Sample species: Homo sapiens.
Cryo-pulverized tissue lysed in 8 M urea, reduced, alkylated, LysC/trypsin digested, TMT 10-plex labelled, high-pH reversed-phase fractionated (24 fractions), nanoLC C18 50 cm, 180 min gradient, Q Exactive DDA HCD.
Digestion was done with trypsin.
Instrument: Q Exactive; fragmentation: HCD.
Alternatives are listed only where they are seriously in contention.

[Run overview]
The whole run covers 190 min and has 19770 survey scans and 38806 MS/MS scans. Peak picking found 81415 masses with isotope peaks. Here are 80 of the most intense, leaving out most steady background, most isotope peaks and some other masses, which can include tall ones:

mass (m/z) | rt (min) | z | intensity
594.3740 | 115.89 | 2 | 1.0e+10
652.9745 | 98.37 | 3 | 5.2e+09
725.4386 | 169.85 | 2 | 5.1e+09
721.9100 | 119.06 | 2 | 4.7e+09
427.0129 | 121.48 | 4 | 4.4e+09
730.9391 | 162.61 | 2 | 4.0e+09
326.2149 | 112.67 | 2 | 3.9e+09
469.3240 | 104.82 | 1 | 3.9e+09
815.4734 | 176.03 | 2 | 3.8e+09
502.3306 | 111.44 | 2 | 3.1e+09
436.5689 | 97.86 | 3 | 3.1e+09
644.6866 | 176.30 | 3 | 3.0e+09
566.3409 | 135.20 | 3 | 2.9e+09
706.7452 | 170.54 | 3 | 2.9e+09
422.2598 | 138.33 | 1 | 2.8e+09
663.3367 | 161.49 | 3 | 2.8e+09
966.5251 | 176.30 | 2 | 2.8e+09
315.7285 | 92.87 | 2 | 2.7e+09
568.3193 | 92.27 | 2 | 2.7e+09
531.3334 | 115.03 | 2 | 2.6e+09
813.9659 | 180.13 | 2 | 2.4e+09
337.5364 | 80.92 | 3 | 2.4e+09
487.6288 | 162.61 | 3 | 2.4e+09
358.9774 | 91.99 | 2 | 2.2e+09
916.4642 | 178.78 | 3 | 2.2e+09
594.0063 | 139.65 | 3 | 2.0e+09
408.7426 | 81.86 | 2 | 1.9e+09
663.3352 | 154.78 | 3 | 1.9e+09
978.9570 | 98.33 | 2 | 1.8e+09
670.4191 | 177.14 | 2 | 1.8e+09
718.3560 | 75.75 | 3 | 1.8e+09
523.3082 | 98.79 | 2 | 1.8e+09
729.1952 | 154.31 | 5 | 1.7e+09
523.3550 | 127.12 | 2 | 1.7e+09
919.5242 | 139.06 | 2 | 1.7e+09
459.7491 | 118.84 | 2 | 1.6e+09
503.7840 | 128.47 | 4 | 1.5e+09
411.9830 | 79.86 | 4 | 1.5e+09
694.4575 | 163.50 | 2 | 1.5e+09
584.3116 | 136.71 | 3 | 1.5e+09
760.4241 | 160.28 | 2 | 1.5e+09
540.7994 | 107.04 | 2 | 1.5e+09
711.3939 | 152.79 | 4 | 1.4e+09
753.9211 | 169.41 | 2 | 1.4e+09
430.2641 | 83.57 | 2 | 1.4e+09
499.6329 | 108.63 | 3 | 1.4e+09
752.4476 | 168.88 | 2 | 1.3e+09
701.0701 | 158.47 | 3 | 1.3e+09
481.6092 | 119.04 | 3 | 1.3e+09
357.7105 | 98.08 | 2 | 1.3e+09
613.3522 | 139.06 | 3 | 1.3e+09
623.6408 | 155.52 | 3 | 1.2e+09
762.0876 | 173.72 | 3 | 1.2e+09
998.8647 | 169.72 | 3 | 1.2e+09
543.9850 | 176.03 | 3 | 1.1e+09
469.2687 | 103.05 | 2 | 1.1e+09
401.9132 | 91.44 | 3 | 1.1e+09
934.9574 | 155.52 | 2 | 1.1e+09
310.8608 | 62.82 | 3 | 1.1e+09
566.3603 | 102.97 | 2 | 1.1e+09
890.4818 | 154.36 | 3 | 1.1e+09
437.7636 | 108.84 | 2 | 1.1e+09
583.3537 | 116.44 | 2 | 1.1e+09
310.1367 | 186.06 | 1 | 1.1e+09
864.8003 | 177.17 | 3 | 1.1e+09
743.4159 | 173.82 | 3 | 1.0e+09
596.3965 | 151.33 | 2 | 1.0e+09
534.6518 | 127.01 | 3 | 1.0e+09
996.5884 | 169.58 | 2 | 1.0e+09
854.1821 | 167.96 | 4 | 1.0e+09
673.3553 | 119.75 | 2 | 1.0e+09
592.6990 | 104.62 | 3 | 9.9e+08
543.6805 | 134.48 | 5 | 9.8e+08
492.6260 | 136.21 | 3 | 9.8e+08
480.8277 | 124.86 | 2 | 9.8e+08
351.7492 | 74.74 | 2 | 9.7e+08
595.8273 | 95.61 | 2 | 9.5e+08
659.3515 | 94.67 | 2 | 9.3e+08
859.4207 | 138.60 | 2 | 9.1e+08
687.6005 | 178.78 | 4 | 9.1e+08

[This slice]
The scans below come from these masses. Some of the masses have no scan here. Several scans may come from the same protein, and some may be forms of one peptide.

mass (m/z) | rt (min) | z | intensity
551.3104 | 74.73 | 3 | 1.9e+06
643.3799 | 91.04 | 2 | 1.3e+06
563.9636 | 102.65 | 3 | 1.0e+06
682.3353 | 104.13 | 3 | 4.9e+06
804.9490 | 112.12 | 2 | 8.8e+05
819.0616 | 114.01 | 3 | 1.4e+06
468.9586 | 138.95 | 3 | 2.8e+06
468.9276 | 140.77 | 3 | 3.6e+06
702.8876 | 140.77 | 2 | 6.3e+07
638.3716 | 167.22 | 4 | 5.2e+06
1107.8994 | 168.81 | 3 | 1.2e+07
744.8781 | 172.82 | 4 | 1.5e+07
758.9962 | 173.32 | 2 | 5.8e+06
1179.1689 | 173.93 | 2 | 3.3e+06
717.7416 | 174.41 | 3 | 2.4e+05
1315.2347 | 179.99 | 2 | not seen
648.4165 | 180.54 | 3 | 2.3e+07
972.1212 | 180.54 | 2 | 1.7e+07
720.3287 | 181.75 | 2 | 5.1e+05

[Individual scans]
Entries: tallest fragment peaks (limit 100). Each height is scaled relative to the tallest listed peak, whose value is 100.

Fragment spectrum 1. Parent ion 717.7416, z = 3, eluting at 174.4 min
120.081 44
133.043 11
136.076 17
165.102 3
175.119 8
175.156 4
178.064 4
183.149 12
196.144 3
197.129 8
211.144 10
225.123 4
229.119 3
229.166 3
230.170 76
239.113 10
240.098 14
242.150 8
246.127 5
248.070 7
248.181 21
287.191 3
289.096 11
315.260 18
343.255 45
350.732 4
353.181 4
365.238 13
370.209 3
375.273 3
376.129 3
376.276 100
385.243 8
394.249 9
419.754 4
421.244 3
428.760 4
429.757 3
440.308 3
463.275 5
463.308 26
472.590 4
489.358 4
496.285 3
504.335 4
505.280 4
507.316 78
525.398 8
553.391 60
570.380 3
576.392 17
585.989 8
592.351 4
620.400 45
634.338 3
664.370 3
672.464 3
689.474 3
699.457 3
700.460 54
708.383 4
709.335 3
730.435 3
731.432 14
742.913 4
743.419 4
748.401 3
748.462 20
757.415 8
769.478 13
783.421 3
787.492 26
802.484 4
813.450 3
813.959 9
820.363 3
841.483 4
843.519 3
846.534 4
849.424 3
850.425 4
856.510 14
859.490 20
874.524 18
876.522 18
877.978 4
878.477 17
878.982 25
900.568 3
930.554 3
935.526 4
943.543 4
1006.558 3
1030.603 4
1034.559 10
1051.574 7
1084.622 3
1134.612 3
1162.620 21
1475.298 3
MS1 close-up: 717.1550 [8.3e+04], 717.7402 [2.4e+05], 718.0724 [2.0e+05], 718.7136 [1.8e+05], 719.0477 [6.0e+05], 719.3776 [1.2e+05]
What each peak is: 376.276 -> y1 +K(+229.16), 507.316 -> y2 +M, 620.400 -> y3 +L, 748.462 -> y4 +Q, 876.522 -> y5 +Q, 343.255 -> b1 +(+229.16)-L, 440.308 -> b2 +P, 553.391 -> b3 +L, 700.460 -> b4 +F, 787.492 -> b5 +S, 874.524 -> b6 +S, 1034.559 -> b7 +C(+57.02), 1162.620 -> b8 +Q, 731.432 -> y4-NH3, 859.490 -> y5-NH3, 769.478 -> b5-H2O, 856.510 -> b6-H2O, 315.260 -> a1, 525.398 -> a3, 672.464 -> a4, 846.534 -> a6, 1006.558 -> a7, 1134.612 -> a8, 183.149 -> int(PL-CO), 211.144 -> int(PL), 242.150 -> int(QI), 248.070 -> int(SC(+57.02)), 289.096 -> int(C(+57.02)Q), 370.209 -> int(QIQ), 376.129 -> int(SC(+57.02)Q), 120.081 -> Imm-F, 133.043 -> Imm-C(cam), 230.170 -> tag ion
Match: (+229.16)-LPLFSSC(+57.02)QIQQLMK(+229.16)
Confidence in the match: confident, 99%

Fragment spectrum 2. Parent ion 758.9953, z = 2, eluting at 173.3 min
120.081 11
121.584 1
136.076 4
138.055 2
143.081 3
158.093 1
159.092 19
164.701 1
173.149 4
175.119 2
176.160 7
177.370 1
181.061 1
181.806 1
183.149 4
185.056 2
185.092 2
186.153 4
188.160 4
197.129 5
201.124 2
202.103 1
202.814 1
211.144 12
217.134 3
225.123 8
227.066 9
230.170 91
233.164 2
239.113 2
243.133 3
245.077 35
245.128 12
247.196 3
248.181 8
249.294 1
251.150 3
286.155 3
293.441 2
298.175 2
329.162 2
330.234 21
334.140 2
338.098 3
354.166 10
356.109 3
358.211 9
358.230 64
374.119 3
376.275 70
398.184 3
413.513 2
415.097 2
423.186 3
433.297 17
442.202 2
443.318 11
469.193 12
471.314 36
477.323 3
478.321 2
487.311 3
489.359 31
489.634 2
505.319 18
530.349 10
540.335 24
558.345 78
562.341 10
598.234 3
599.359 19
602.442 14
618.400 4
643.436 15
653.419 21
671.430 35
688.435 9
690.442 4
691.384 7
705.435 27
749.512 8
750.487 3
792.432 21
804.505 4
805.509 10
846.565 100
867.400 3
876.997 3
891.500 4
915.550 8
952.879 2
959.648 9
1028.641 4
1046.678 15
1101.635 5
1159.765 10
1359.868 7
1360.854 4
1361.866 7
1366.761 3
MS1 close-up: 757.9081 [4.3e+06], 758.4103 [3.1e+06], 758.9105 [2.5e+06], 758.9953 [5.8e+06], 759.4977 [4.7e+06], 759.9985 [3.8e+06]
What each peak is: 376.275 -> y1 +K(+229.16), 489.359 -> y2 +L, 602.442 -> y3 +L, 749.512 -> y4 +F, 846.565 -> y5 +P, 959.648 -> y6 +I, 1046.678 -> y7 +S, 1159.765 -> y8 +I, 358.230 -> b1 +(+229.16)-Q, 471.314 -> b2 +I, 558.345 -> b3 +S, 671.430 -> b4 +I, 915.550 -> b6 +PF, 1028.641 -> b7 +L, 540.335 -> b3-H2O, 653.419 -> b4-H2O, 330.234 -> a1, 443.318 -> a2, 530.349 -> a3, 643.436 -> a4, 750.487 -> prec-NH3^2, 183.149 -> int(IP-CO), 201.124 -> int(IS), 211.144 -> int(IP), 217.134 -> int(PF-CO), 245.128 -> int(PF), 298.175 -> int(SIP), 358.211 -> int(IPF), 120.081 -> Imm-F, 230.170 -> tag ion
Match: (+229.16)-QISIPFLLK(+229.16)
Confidence in the match: confident, 99%

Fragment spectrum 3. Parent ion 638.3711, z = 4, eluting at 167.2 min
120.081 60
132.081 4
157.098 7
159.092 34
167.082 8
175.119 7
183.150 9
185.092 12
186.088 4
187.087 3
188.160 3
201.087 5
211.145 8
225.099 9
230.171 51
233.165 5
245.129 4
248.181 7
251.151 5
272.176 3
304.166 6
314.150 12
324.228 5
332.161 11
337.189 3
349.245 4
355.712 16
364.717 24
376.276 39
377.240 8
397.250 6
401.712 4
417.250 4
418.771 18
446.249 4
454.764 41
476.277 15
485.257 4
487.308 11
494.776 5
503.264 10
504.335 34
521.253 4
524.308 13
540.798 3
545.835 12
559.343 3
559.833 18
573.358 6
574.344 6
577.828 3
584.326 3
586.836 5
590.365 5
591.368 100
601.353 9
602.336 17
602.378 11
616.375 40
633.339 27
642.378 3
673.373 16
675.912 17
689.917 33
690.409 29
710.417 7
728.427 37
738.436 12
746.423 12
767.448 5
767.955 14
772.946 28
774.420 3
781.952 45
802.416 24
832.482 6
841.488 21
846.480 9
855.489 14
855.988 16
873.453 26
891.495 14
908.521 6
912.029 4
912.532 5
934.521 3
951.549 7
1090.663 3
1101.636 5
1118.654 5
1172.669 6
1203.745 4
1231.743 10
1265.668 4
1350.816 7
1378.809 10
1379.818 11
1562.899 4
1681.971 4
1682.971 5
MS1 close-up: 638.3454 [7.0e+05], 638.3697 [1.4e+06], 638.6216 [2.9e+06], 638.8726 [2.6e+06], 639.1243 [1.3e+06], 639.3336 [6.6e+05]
What each peak is: 376.276 -> y1 +K(+229.16), 504.335 -> y2 +Q, 591.368 -> y3 +S, 728.427 -> y4 +H, 364.717 -> y4^2, 1172.669 -> y8, 586.836 -> y8^2, 377.240 -> b1 +(+229.16)-F, 524.308 -> b2 +F, 397.250 -> b4^2 +IR, 908.521 -> b5 +D, 454.764 -> b5^2, 1118.654 -> b7 +PI, 559.833 -> b7^2, 1231.743 -> b8 +L, 616.375 -> b8^2, 1378.809 -> b9 +F, 738.436 -> b10^2 +P, 1562.899 -> b11 +S, 781.952 -> b11^2, 855.489 -> b12^2 +F, 912.029 -> b13^2 +I, 487.308 -> y2-NH3, 573.358 -> y3-H2O, 574.344 -> y3-NH3, 710.417 -> y4-H2O, 355.712 -> y4-H2O^2, 577.828 -> y8-H2O^2, 891.495 -> b5-NH3, 446.249 -> b5-NH3^2, 494.776 -> b6-NH3^2, 1101.636 -> b7-NH3, 772.946 -> b11-H2O^2, 846.480 -> b12-H2O^2, 349.245 -> a1, 1090.663 -> a7, 1203.745 -> a8, 1350.816 -> a9, 157.098 -> int(PS-CO), 167.082 -> int(PS-H2O), 183.150 -> int(PI-CO), 185.092 -> int(PS), 211.145 -> int(PI), 225.099 -> int(HS), 245.129 -> int(FP), 251.151 -> int(IH), 314.150 -> int(FPS-H2O), 324.228 -> int(PIL), 332.161 -> int(FPS), 120.081 -> Imm-F, 230.171 -> tag ion, 855.988 -> b12^2 isotope, 912.532 -> b13^2 isotope, 1379.818 -> b9 isotope
Match: (+229.16)-FFIRDPILFPSFIHSQK(+229.16)
Confidence in the match: confident, 99%

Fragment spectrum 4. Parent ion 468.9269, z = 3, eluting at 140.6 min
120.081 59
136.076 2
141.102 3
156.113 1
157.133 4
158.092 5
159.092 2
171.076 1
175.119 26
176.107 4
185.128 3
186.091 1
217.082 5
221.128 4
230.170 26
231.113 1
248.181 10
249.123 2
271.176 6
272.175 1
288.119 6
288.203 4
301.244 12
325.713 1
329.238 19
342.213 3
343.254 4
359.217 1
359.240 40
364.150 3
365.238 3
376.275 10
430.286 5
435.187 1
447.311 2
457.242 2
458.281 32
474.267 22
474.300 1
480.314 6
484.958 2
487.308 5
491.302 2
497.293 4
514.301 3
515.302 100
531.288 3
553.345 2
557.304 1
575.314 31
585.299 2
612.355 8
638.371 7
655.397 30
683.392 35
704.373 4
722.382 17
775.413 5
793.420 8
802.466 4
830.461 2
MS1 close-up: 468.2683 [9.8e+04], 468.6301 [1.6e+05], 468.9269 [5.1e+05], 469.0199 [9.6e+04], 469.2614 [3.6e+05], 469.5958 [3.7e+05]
What each peak is: 175.119 -> y1 +R, 288.203 -> y2 +I, 359.240 -> y3 +A, 474.267 -> y4 +D, 575.314 -> y5 +T, 722.382 -> y6 +F, 793.420 -> y7 +A, 329.238 -> b1 +(+229.16)-V, 458.281 -> b2 +E, 515.302 -> b3 +G, 612.355 -> b4 +P, 683.392 -> b5 +A, 830.461 -> b6 +F, 158.092 -> y1-NH3, 271.176 -> y2-NH3, 342.213 -> y3-NH3, 457.242 -> y4-NH3, 557.304 -> y5-H2O, 704.373 -> y6-H2O, 775.413 -> y7-H2O, 497.293 -> b3-H2O, 301.244 -> a1, 430.286 -> a2, 487.308 -> a3, 655.397 -> a5, 802.466 -> a6, 157.133 -> int(AI-CO), 185.128 -> int(AI), 217.082 -> int(TD), 221.128 -> int(FT-CO), 231.113 -> int(FT-H2O), 249.123 -> int(FT), 288.119 -> int(TDA), 364.150 -> int(FTD), 435.187 -> int(AFTD), 120.081 -> Imm-F, 230.170 -> tag ion
Match: (+229.16)-VEGPAFTDAIR
Confidence in the match: confident, 99%

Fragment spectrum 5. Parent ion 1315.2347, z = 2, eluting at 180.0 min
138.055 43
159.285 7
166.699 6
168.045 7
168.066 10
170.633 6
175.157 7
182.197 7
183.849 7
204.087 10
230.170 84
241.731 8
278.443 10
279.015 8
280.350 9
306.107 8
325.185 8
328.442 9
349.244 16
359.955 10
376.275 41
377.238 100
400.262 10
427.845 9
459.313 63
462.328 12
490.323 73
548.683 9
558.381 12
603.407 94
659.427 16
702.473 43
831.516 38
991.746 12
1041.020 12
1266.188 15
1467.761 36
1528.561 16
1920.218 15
What each peak is: 376.275 -> y1 +K(+229.16), 377.238 -> b1 +(+229.16)-F, 490.323 -> b2 +I, 603.407 -> b3 +L, 702.473 -> b4 +V, 831.516 -> b5 +E, 1467.761 -> b10, 459.313 -> y2-CH4SO, 558.381 -> y3-CH4SO, 659.427 -> y4-CH4SO, 349.244 -> a1, 462.328 -> a2, 230.170 -> tag ion
Match: (+229.16)-FILVENTYEEVVLQTVM(+15.99)K(+229.16)
Confidence in the match: probable, 90%

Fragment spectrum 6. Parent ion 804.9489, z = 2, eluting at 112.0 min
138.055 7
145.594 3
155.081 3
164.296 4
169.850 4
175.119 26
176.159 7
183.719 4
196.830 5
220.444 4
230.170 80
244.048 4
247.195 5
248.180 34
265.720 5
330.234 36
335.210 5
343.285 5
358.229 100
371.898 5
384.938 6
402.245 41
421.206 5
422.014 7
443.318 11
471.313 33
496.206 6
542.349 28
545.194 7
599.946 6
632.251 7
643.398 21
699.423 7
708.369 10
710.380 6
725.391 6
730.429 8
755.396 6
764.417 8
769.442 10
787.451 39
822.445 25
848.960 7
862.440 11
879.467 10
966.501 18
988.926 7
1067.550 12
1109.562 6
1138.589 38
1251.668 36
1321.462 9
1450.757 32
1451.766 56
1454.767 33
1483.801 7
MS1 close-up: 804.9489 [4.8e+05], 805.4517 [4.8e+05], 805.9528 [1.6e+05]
What each peak is: 175.119 -> y1 +R, 402.245 -> y4 +GGL, 725.391 -> y7 +PPE, 822.445 -> y8 +P, 879.467 -> y9 +G, 966.501 -> y10 +S, 1067.550 -> y11 +T, 1138.589 -> y12 +A, 1251.668 -> y13 +I, 358.229 -> b1 +(+229.16)-Q, 471.313 -> b2 +I, 542.349 -> b3 +A, 643.398 -> b4 +T, 730.429 -> b5 +S, 787.451 -> b6 +G, 708.369 -> y7-NH3, 862.440 -> y9-NH3, 769.442 -> b6-H2O, 330.234 -> a1, 443.318 -> a2, 155.081 -> int(GP), 421.206 -> int(PPPE), 230.170 -> tag ion
Match: (+229.16)-QIATSGPPPEGGLR
Confidence in the match: confident, 99%

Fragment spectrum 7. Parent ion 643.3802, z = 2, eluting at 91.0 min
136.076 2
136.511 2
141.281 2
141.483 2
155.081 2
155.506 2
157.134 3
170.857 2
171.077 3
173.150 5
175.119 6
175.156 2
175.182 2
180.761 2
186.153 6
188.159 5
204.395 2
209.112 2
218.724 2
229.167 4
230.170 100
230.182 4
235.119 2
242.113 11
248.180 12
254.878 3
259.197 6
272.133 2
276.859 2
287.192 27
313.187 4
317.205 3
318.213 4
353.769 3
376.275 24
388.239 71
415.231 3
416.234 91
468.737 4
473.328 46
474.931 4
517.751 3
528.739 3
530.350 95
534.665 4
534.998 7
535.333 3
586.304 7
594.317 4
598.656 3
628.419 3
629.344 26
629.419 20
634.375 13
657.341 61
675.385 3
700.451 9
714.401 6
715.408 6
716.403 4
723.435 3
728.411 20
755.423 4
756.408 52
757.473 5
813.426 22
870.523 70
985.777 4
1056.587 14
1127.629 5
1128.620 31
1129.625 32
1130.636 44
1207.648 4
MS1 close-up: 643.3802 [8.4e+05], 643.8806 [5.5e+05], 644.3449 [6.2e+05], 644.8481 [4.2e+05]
What each peak is: 376.275 -> y1 +K(+229.16), 473.328 -> y2 +P, 530.350 -> y3 +G, 629.419 -> y4 +V, 700.451 -> y5 +A, 757.473 -> y6 +G, 870.523 -> y7 +P(+15.99), 287.192 -> b1 +(+229.16)-G, 416.234 -> b2 +E, 586.304 -> b4 +P(+15.99)G, 657.341 -> b5 +A, 756.408 -> b6 +V, 813.426 -> b7 +G, 259.197 -> a1, 388.239 -> a2, 629.344 -> a5, 728.411 -> a6, 634.375 -> prec-H2O^2, 155.081 -> int(GP), 171.077 -> int(P(+15.99)G), 242.113 -> int(P(+15.99)GA), 230.170 -> tag ion
Match: (+229.16)-GEP(+15.99)GAVGPK(+229.16)
Confidence in the match: probable, 90%

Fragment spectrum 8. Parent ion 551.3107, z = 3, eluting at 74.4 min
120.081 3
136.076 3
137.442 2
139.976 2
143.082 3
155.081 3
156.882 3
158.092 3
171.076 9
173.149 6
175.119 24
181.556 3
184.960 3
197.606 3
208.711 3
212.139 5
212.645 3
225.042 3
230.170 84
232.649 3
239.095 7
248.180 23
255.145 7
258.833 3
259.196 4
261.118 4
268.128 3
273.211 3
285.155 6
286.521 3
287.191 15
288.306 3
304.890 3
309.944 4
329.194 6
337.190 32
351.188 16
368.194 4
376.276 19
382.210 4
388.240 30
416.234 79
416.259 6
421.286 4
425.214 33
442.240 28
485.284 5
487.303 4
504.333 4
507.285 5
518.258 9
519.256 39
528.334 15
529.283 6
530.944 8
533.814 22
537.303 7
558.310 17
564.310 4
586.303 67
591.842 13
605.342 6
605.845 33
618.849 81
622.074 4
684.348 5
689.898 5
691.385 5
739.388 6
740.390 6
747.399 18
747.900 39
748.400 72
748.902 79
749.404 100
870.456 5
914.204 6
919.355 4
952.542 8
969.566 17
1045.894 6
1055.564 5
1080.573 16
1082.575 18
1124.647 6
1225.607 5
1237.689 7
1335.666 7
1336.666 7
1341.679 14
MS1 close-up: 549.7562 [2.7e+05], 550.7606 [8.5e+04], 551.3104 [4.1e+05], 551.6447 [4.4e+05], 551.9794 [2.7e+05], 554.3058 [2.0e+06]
What each peak is: 175.119 -> y1 +R, 329.194 -> y3 +GP, 442.240 -> y4 +P(+15.99), 969.566 -> y7 +P(+15.99)GK(+229.16), 485.284 -> y7^2, 533.814 -> y8^2 +P, 618.849 -> y10^2 +P(+15.99)G, 287.191 -> b1 +(+229.16)-G, 416.234 -> b2 +E, 529.283 -> b3 +P(+15.99), 586.303 -> b4 +G, 605.845 -> b8^2, 158.092 -> y1-NH3, 255.145 -> y2-NH3, 425.214 -> y4-NH3, 952.542 -> y7-NH3, 259.196 -> a1, 388.240 -> a2, 558.310 -> a4, 268.128 -> int(P(+15.99)GP), 528.334 -> int(P(+15.99)GK(+229.16)), 230.170 -> tag ion
Match: (+229.16)-GEP(+15.99)GPP(+15.99)GK(+229.16)P(+15.99)GPR
Confidence in the match: likely, 75%

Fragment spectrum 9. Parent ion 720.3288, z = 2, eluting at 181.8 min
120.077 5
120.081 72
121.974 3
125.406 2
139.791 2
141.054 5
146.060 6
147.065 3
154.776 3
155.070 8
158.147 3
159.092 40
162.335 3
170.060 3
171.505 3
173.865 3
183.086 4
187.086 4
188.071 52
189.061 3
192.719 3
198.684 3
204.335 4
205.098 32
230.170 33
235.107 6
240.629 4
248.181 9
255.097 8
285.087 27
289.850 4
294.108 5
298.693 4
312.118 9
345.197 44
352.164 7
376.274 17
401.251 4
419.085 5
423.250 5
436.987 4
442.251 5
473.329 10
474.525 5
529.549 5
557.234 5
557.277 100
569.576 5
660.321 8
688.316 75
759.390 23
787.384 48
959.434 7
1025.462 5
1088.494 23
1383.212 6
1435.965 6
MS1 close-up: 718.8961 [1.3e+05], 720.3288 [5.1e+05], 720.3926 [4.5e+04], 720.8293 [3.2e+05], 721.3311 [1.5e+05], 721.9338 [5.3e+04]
What each peak is: 205.098 -> y1 +W, 352.164 -> y2 +F, 345.197 -> b1 +(+229.16)-D, 442.251 -> b2 +P, 557.277 -> b3 +D, 688.316 -> b4 +M, 787.384 -> b5 +V, 1088.494 -> b7 +WD, 187.086 -> y1-H2O, 660.321 -> a4, 759.390 -> a5, 120.081 -> Imm-F, 159.092 -> Imm-W, 230.170 -> tag ion
Match: (+229.16)-DPDMVWDFW
Confidence in the match: confident, 99%

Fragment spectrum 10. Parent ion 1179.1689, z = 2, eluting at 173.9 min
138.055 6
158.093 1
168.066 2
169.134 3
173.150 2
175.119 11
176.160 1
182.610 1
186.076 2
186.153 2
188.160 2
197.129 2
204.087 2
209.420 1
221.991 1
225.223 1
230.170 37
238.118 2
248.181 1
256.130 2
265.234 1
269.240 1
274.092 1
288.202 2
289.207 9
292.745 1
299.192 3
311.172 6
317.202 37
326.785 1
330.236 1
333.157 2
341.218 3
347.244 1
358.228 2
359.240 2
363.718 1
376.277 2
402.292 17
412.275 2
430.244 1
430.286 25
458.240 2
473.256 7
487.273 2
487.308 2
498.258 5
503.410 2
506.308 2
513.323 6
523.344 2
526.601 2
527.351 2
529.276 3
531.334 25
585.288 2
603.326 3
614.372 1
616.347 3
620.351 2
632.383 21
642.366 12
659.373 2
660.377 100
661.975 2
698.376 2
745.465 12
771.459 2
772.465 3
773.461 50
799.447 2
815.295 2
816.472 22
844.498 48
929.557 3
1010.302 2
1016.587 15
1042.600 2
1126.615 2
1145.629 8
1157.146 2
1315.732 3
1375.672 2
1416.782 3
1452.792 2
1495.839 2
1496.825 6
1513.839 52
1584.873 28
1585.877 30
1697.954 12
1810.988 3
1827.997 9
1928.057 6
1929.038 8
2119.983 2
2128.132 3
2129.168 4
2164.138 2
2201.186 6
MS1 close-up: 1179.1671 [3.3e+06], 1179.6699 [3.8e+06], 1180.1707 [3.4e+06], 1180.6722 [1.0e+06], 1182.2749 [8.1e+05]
What each peak is: 175.119 -> y1 +R, 288.202 -> y2 +L, 359.240 -> y3 +A, 506.308 -> y4 +F, 620.351 -> y5 +N, 816.472 -> y7 +PV, 929.557 -> y8 +L, 1016.587 -> y9 +S, 1145.629 -> y10 +E, 1315.732 -> y12 +GI, 1416.782 -> y13 +T, 1513.839 -> y14 +P, 1584.873 -> y15 +A, 1697.954 -> y16 +I, 1928.057 -> y18 +TE, 317.202 -> b1 +(+229.16)-S, 430.286 -> b2 +I, 531.334 -> b3 +T, 660.377 -> b4 +E, 773.461 -> b5 +I, 844.498 -> b6 +A, 1042.600 -> b8 +PT, 158.093 -> y1-NH3, 603.326 -> y5-NH3, 799.447 -> y7-NH3, 1495.839 -> y14-H2O, 412.275 -> b2-H2O, 513.323 -> b3-H2O, 642.366 -> b4-H2O, 289.207 -> a1, 402.292 -> a2, 632.383 -> a4, 745.465 -> a5, 169.134 -> int(PV-CO), 197.129 -> int(PV), 238.118 -> int(PTG-H2O), 256.130 -> int(PTG), 311.172 -> int(PVN), 333.157 -> int(NFA), 458.240 -> int(PVNF), 498.258 -> int(PTGIE), 529.276 -> int(PVNFA), 585.288 -> int(PTGIES), 230.170 -> tag ion, 1585.877 -> y15 isotope
Match: (+229.16)-SITEIAPTGIESLPVNFALR
Confidence in the match: confident, 99%

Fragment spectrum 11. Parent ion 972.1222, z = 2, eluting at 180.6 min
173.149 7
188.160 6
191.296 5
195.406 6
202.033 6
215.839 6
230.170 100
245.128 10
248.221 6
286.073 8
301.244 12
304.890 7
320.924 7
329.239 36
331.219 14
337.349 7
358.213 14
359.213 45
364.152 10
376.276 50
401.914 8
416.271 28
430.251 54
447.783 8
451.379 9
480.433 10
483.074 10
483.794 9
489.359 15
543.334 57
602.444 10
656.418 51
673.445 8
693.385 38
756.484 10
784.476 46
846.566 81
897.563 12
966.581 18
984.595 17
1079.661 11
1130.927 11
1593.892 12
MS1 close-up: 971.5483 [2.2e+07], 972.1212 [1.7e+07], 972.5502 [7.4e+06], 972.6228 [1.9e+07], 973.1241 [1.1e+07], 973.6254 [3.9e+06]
Compared with scan 2, this peptide measures about 426.25 Da heavier. Shared peaks include that scan's y1, y2, y3 and y5. Shifted by that mass: scan 2's b1 to 784.476 (b5 here), b2 to 897.563 (b6 here), b3 to 984.595 (b7 here).
What each peak is: 376.276 -> y1 +K(+229.16), 489.359 -> y2 +L, 602.444 -> y3 +L, 846.566 -> y5 +PF, 359.213 -> b1 +(+229.16)-E, 430.251 -> b2 +A, 543.334 -> b3 +L, 656.418 -> b4 +L, 784.476 -> b5 +Q, 897.563 -> b6 +I, 984.595 -> b7 +S, 966.581 -> b7-H2O, 1079.661 -> b8-H2O, 331.219 -> a1, 756.484 -> a5, 245.128 -> int(PF), 358.213 -> int(IPF), 230.170 -> tag ion
Match: (+229.16)-EALLQISIPFLLK(+229.16)
Confidence in the match: confident, 99%

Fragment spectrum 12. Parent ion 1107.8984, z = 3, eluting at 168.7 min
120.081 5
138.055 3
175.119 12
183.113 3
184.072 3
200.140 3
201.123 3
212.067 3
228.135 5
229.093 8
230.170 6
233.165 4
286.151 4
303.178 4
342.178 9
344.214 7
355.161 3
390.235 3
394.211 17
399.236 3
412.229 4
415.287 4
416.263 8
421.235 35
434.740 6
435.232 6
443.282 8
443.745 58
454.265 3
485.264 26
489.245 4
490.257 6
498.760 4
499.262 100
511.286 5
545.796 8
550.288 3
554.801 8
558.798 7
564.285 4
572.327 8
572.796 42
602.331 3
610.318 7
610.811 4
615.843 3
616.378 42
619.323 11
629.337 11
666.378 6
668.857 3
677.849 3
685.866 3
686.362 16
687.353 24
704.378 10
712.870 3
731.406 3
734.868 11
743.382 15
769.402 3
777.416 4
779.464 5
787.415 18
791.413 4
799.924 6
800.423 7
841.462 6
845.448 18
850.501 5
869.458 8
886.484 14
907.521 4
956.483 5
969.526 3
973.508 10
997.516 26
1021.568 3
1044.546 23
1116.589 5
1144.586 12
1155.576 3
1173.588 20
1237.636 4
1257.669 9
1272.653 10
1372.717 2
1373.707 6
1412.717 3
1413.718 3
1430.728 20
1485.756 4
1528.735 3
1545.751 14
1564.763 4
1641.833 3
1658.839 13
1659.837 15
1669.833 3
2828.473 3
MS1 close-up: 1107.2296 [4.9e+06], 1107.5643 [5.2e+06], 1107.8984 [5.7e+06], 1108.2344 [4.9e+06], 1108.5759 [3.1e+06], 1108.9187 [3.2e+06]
What each peak is: 175.119 -> y1 +R, 303.178 -> y2 +Q, 416.263 -> y3 +L, 616.378 -> y5 +SI, 731.406 -> y6 +D, 845.448 -> y8 +GG, 973.508 -> y9 +Q, 1044.546 -> y10 +A, 1173.588 -> y11 +E, 1272.653 -> y12 +V, 1373.707 -> y13 +T, 1430.728 -> y14 +G, 1545.751 -> y15 +D, 1658.839 -> y16 +L, 344.214 -> b1 +(+229.16)-N, 443.282 -> b2 +V, 572.327 -> b3 +E, 687.353 -> b4 +D, 286.151 -> y2-NH3, 399.236 -> y3-NH3, 956.483 -> y9-NH3, 1155.576 -> y11-H2O, 1412.717 -> y14-H2O, 1528.735 -> y15-NH3, 869.458 -> b6-CH4SO, 997.516 -> b7-CH4SO, 1144.586 -> b8-CH4SO, 1257.669 -> b9-CH4SO, 1485.756 -> b11-CH4SO, 415.287 -> a2, 342.178 -> int(INN), 489.245 -> int(FINN), 120.081 -> Imm-F, 230.170 -> tag ion, 1413.718 -> y14-H2O isotope, 1659.837 -> y16 isotope
Match: (+229.16)-NVEDM(+15.99)VQFINNILDGTVEAQGGDSILQR via the M+1 peak
Confidence in the match: probable, 95%

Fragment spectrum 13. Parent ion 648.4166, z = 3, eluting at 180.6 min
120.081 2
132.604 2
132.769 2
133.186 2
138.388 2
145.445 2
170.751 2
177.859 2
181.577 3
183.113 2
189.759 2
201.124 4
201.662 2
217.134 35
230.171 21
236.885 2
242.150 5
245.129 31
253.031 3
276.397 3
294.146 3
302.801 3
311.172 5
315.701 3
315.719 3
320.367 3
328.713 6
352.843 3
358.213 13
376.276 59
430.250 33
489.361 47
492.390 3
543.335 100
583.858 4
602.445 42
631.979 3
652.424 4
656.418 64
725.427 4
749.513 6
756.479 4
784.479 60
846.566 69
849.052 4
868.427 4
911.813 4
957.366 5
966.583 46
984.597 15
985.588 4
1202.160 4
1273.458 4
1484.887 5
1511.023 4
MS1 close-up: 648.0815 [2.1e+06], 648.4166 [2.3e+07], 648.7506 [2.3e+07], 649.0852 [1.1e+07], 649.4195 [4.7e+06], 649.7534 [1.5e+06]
Same neutral mass as scan 11, at another charge and at about the same time. Shared peaks include scan 11's b3, b4, b5, b7, y1, y2, y3 and y5.
What each peak is: 376.276 -> y1 +K(+229.16), 489.361 -> y2 +L, 602.445 -> y3 +L, 749.513 -> y4 +F, 846.566 -> y5 +P, 430.250 -> b2 +(+229.16)-EA, 543.335 -> b3 +L, 656.418 -> b4 +L, 784.479 -> b5 +Q, 984.597 -> b7 +IS, 966.583 -> b7-H2O, 756.479 -> a5, 183.113 -> int(IS-H2O), 201.124 -> int(IS), 217.134 -> int(PF-CO), 242.150 -> int(LQ), 245.129 -> int(PF), 358.213 -> int(IPF), 120.081 -> Imm-F, 230.171 -> tag ion
Match: (+229.16)-EALLQISIPFLLK(+229.16)
Confidence in the match: confident, 99%

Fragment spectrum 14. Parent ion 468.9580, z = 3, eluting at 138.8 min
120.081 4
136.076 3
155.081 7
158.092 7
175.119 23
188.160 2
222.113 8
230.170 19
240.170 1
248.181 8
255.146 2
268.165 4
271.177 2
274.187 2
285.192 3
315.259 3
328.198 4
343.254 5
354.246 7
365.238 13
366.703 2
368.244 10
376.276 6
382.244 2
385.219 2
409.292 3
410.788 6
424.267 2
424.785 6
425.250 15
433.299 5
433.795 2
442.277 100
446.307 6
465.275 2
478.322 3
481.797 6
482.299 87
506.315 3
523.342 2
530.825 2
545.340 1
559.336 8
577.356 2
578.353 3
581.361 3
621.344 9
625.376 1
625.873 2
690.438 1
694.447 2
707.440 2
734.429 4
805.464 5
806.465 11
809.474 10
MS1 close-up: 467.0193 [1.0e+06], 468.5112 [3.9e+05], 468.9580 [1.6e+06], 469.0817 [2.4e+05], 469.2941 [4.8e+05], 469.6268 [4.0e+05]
What each peak is: no ion series assigned
Match: no reliable match

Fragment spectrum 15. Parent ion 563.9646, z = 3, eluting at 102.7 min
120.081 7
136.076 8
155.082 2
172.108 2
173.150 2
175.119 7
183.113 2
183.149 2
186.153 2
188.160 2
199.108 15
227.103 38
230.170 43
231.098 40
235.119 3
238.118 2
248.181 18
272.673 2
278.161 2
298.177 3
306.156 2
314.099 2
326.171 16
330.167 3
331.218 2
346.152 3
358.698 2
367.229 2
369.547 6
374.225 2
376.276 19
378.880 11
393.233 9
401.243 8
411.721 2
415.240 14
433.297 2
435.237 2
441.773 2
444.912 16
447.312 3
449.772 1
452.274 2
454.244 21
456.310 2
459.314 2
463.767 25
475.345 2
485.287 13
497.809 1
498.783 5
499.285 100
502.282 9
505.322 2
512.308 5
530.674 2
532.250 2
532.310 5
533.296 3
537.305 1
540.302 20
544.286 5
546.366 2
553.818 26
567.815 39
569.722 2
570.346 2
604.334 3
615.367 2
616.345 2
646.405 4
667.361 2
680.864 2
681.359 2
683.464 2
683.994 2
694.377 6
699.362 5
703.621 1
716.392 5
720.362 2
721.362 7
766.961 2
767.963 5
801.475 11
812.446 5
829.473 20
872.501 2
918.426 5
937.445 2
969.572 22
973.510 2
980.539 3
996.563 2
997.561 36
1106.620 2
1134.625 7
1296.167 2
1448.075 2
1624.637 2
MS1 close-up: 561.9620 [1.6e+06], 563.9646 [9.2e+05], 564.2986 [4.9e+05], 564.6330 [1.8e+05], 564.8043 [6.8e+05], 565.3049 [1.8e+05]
What each peak is: 231.098 -> y2 +PD, 330.167 -> y3 +V, 716.392 -> b5, 358.698 -> b5^2, 829.473 -> b6 +L, 415.240 -> b6^2, 463.767 -> b7^2 +P, 997.561 -> b8 +A, 499.285 -> b8^2, 1134.625 -> b9 +H, 567.815 -> b9^2, 616.345 -> b10^2 +P, 680.864 -> b11^2 +E, 278.161 -> b3-NH3^2, 699.362 -> b5-NH3, 812.446 -> b6-NH3, 980.539 -> b8-NH3, 801.475 -> a6, 969.572 -> a8, 306.156 -> int(PAH), 326.171 -> int(PEV), 532.250 -> int(PAHPE), 230.170 -> tag ion
Match: (+229.16)-RGESGLPAHPEVPD
Confidence in the match: confident, 99%

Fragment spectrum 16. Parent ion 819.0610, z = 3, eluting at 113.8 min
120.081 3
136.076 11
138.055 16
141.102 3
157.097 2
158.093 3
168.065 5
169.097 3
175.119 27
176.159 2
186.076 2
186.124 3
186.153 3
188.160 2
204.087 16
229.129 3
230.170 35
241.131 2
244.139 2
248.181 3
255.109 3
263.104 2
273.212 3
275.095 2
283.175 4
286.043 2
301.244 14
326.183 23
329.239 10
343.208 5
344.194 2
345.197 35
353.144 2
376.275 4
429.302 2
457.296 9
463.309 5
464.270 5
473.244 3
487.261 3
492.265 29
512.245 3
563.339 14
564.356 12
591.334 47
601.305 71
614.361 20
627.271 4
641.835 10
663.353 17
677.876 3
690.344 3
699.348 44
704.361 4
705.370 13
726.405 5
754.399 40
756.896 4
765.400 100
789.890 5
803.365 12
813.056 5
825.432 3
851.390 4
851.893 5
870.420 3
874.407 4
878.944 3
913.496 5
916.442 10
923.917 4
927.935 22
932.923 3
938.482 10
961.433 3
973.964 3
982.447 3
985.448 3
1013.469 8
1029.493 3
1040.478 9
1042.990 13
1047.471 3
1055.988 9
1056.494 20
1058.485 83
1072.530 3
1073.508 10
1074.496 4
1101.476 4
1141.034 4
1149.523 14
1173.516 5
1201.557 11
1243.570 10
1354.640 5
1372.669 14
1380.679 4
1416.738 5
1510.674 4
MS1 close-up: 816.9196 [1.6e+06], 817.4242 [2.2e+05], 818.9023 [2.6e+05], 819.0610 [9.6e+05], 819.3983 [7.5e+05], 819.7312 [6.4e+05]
What each peak is: 175.119 -> y1 +R, 343.208 -> y3 +PA, 487.261 -> y5 +GS, 601.305 -> y7 +GG, 803.365 -> y9 +SN(+0.98), 874.407 -> y10 +A, 961.433 -> y11 +S, 1058.485 -> y12 +P, 1173.516 -> y13 +D, 851.390 -> y18^2, 932.923 -> y19^2 +Y, 982.447 -> y20^2 +V, 1055.988 -> y21^2 +F, 345.197 -> b1 +(+229.16)-D, 492.265 -> b2 +F, 591.334 -> b3 +V, 754.399 -> b4 +Y, 938.482 -> b6 +PS, 641.835 -> b9^2 +STR, 699.348 -> b10^2 +D, 870.420 -> b14^2, 927.935 -> b15^2 +N(+0.98), 1013.469 -> b18^2 +GGG, 1141.034 -> b21^2 +SPA, 158.093 -> y1-NH3, 229.129 -> y2-NH3, 326.183 -> y3-NH3, 1040.478 -> y12-H2O, 923.917 -> y19-H2O^2, 1047.471 -> y21-NH3^2, 1380.679 -> b10-NH3, 690.344 -> b10-H2O^2, 464.270 -> a2, 563.339 -> a3, 726.405 -> a4, 813.056 -> prec-H2O^3, 141.102 -> int(PA-CO), 169.097 -> int(PA), 120.081 -> Imm-F, 136.076 -> Imm-Y, 230.170 -> tag ion, 851.893 -> y18^2 isotope, 1056.494 -> y21^2 isotope
Match: (+229.16)-DFVYPSSTRDPSASN(+0.98)GGGSPAR
Confidence in the match: confident, 99%

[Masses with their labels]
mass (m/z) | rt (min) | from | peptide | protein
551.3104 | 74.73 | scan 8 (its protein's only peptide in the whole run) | (+229.16)-GEP(+15.99)GPP(+15.99)GK(+229.16)P(+15.99)GPR (uncertain) | COL8A2, if the peptide is right (rests on one peptide)
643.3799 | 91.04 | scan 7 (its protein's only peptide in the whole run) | (+229.16)-GEP(+15.99)GAVGPK(+229.16) | COL8A2 (rests on one peptide)
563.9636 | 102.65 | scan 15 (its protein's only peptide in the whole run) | (+229.16)-RGESGLPAHPEVPD | LIMK1 (rests on one peptide)
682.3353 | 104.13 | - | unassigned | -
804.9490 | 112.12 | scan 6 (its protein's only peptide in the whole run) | (+229.16)-QIATSGPPPEGGLR | SVIP (rests on one peptide)
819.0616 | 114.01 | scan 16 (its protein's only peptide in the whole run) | (+229.16)-DFVYPSSTRDPSASN(+0.98)GGGSPAR | SORBS3 (rests on one peptide)
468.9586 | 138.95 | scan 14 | unassigned | -
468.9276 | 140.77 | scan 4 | (+229.16)-VEGPAFTDAIR | NIBAN2
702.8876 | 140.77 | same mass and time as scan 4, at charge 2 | (+229.16)-VEGPAFTDAIR | NIBAN2
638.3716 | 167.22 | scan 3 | (+229.16)-FFIRDPILFPSFIHSQK(+229.16) | CAT
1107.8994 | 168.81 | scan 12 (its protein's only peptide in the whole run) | (+229.16)-NVEDM(+15.99)VQFINNILDGTVEAQGGDSILQR via the M+1 peak | TMX3 (rests on one peptide)
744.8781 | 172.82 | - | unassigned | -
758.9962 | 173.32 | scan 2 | (+229.16)-QISIPFLLK(+229.16) | NIBAN2
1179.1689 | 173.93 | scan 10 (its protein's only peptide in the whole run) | (+229.16)-SITEIAPTGIESLPVNFALR | TRIM59 (or a close relative) (rests on one peptide)
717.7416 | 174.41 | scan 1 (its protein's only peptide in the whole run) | (+229.16)-LPLFSSC(+57.02)QIQQLMK(+229.16) | DCAF1 (rests on one peptide)
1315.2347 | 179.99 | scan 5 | (+229.16)-FILVENTYEEVVLQTVM(+15.99)K(+229.16) | NIBAN2
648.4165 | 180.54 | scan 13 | (+229.16)-EALLQISIPFLLK(+229.16) | NIBAN2
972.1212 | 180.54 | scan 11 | (+229.16)-EALLQISIPFLLK(+229.16) | NIBAN2
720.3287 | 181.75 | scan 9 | (+229.16)-DPDMVWDFW | CAT

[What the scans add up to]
- Scans 2, 4, 5, 11 and 13: 4 peptides of Protein Niban 2 (NIBAN2, Q96TA1). These scans cover residues 204-214, 494-506 and 530-547 of its 746 residues.
- Scans 3 and 9: 2 peptides of Catalase (CAT, P04040). These scans cover residues 153-169 and 178-186 of its 527 residues.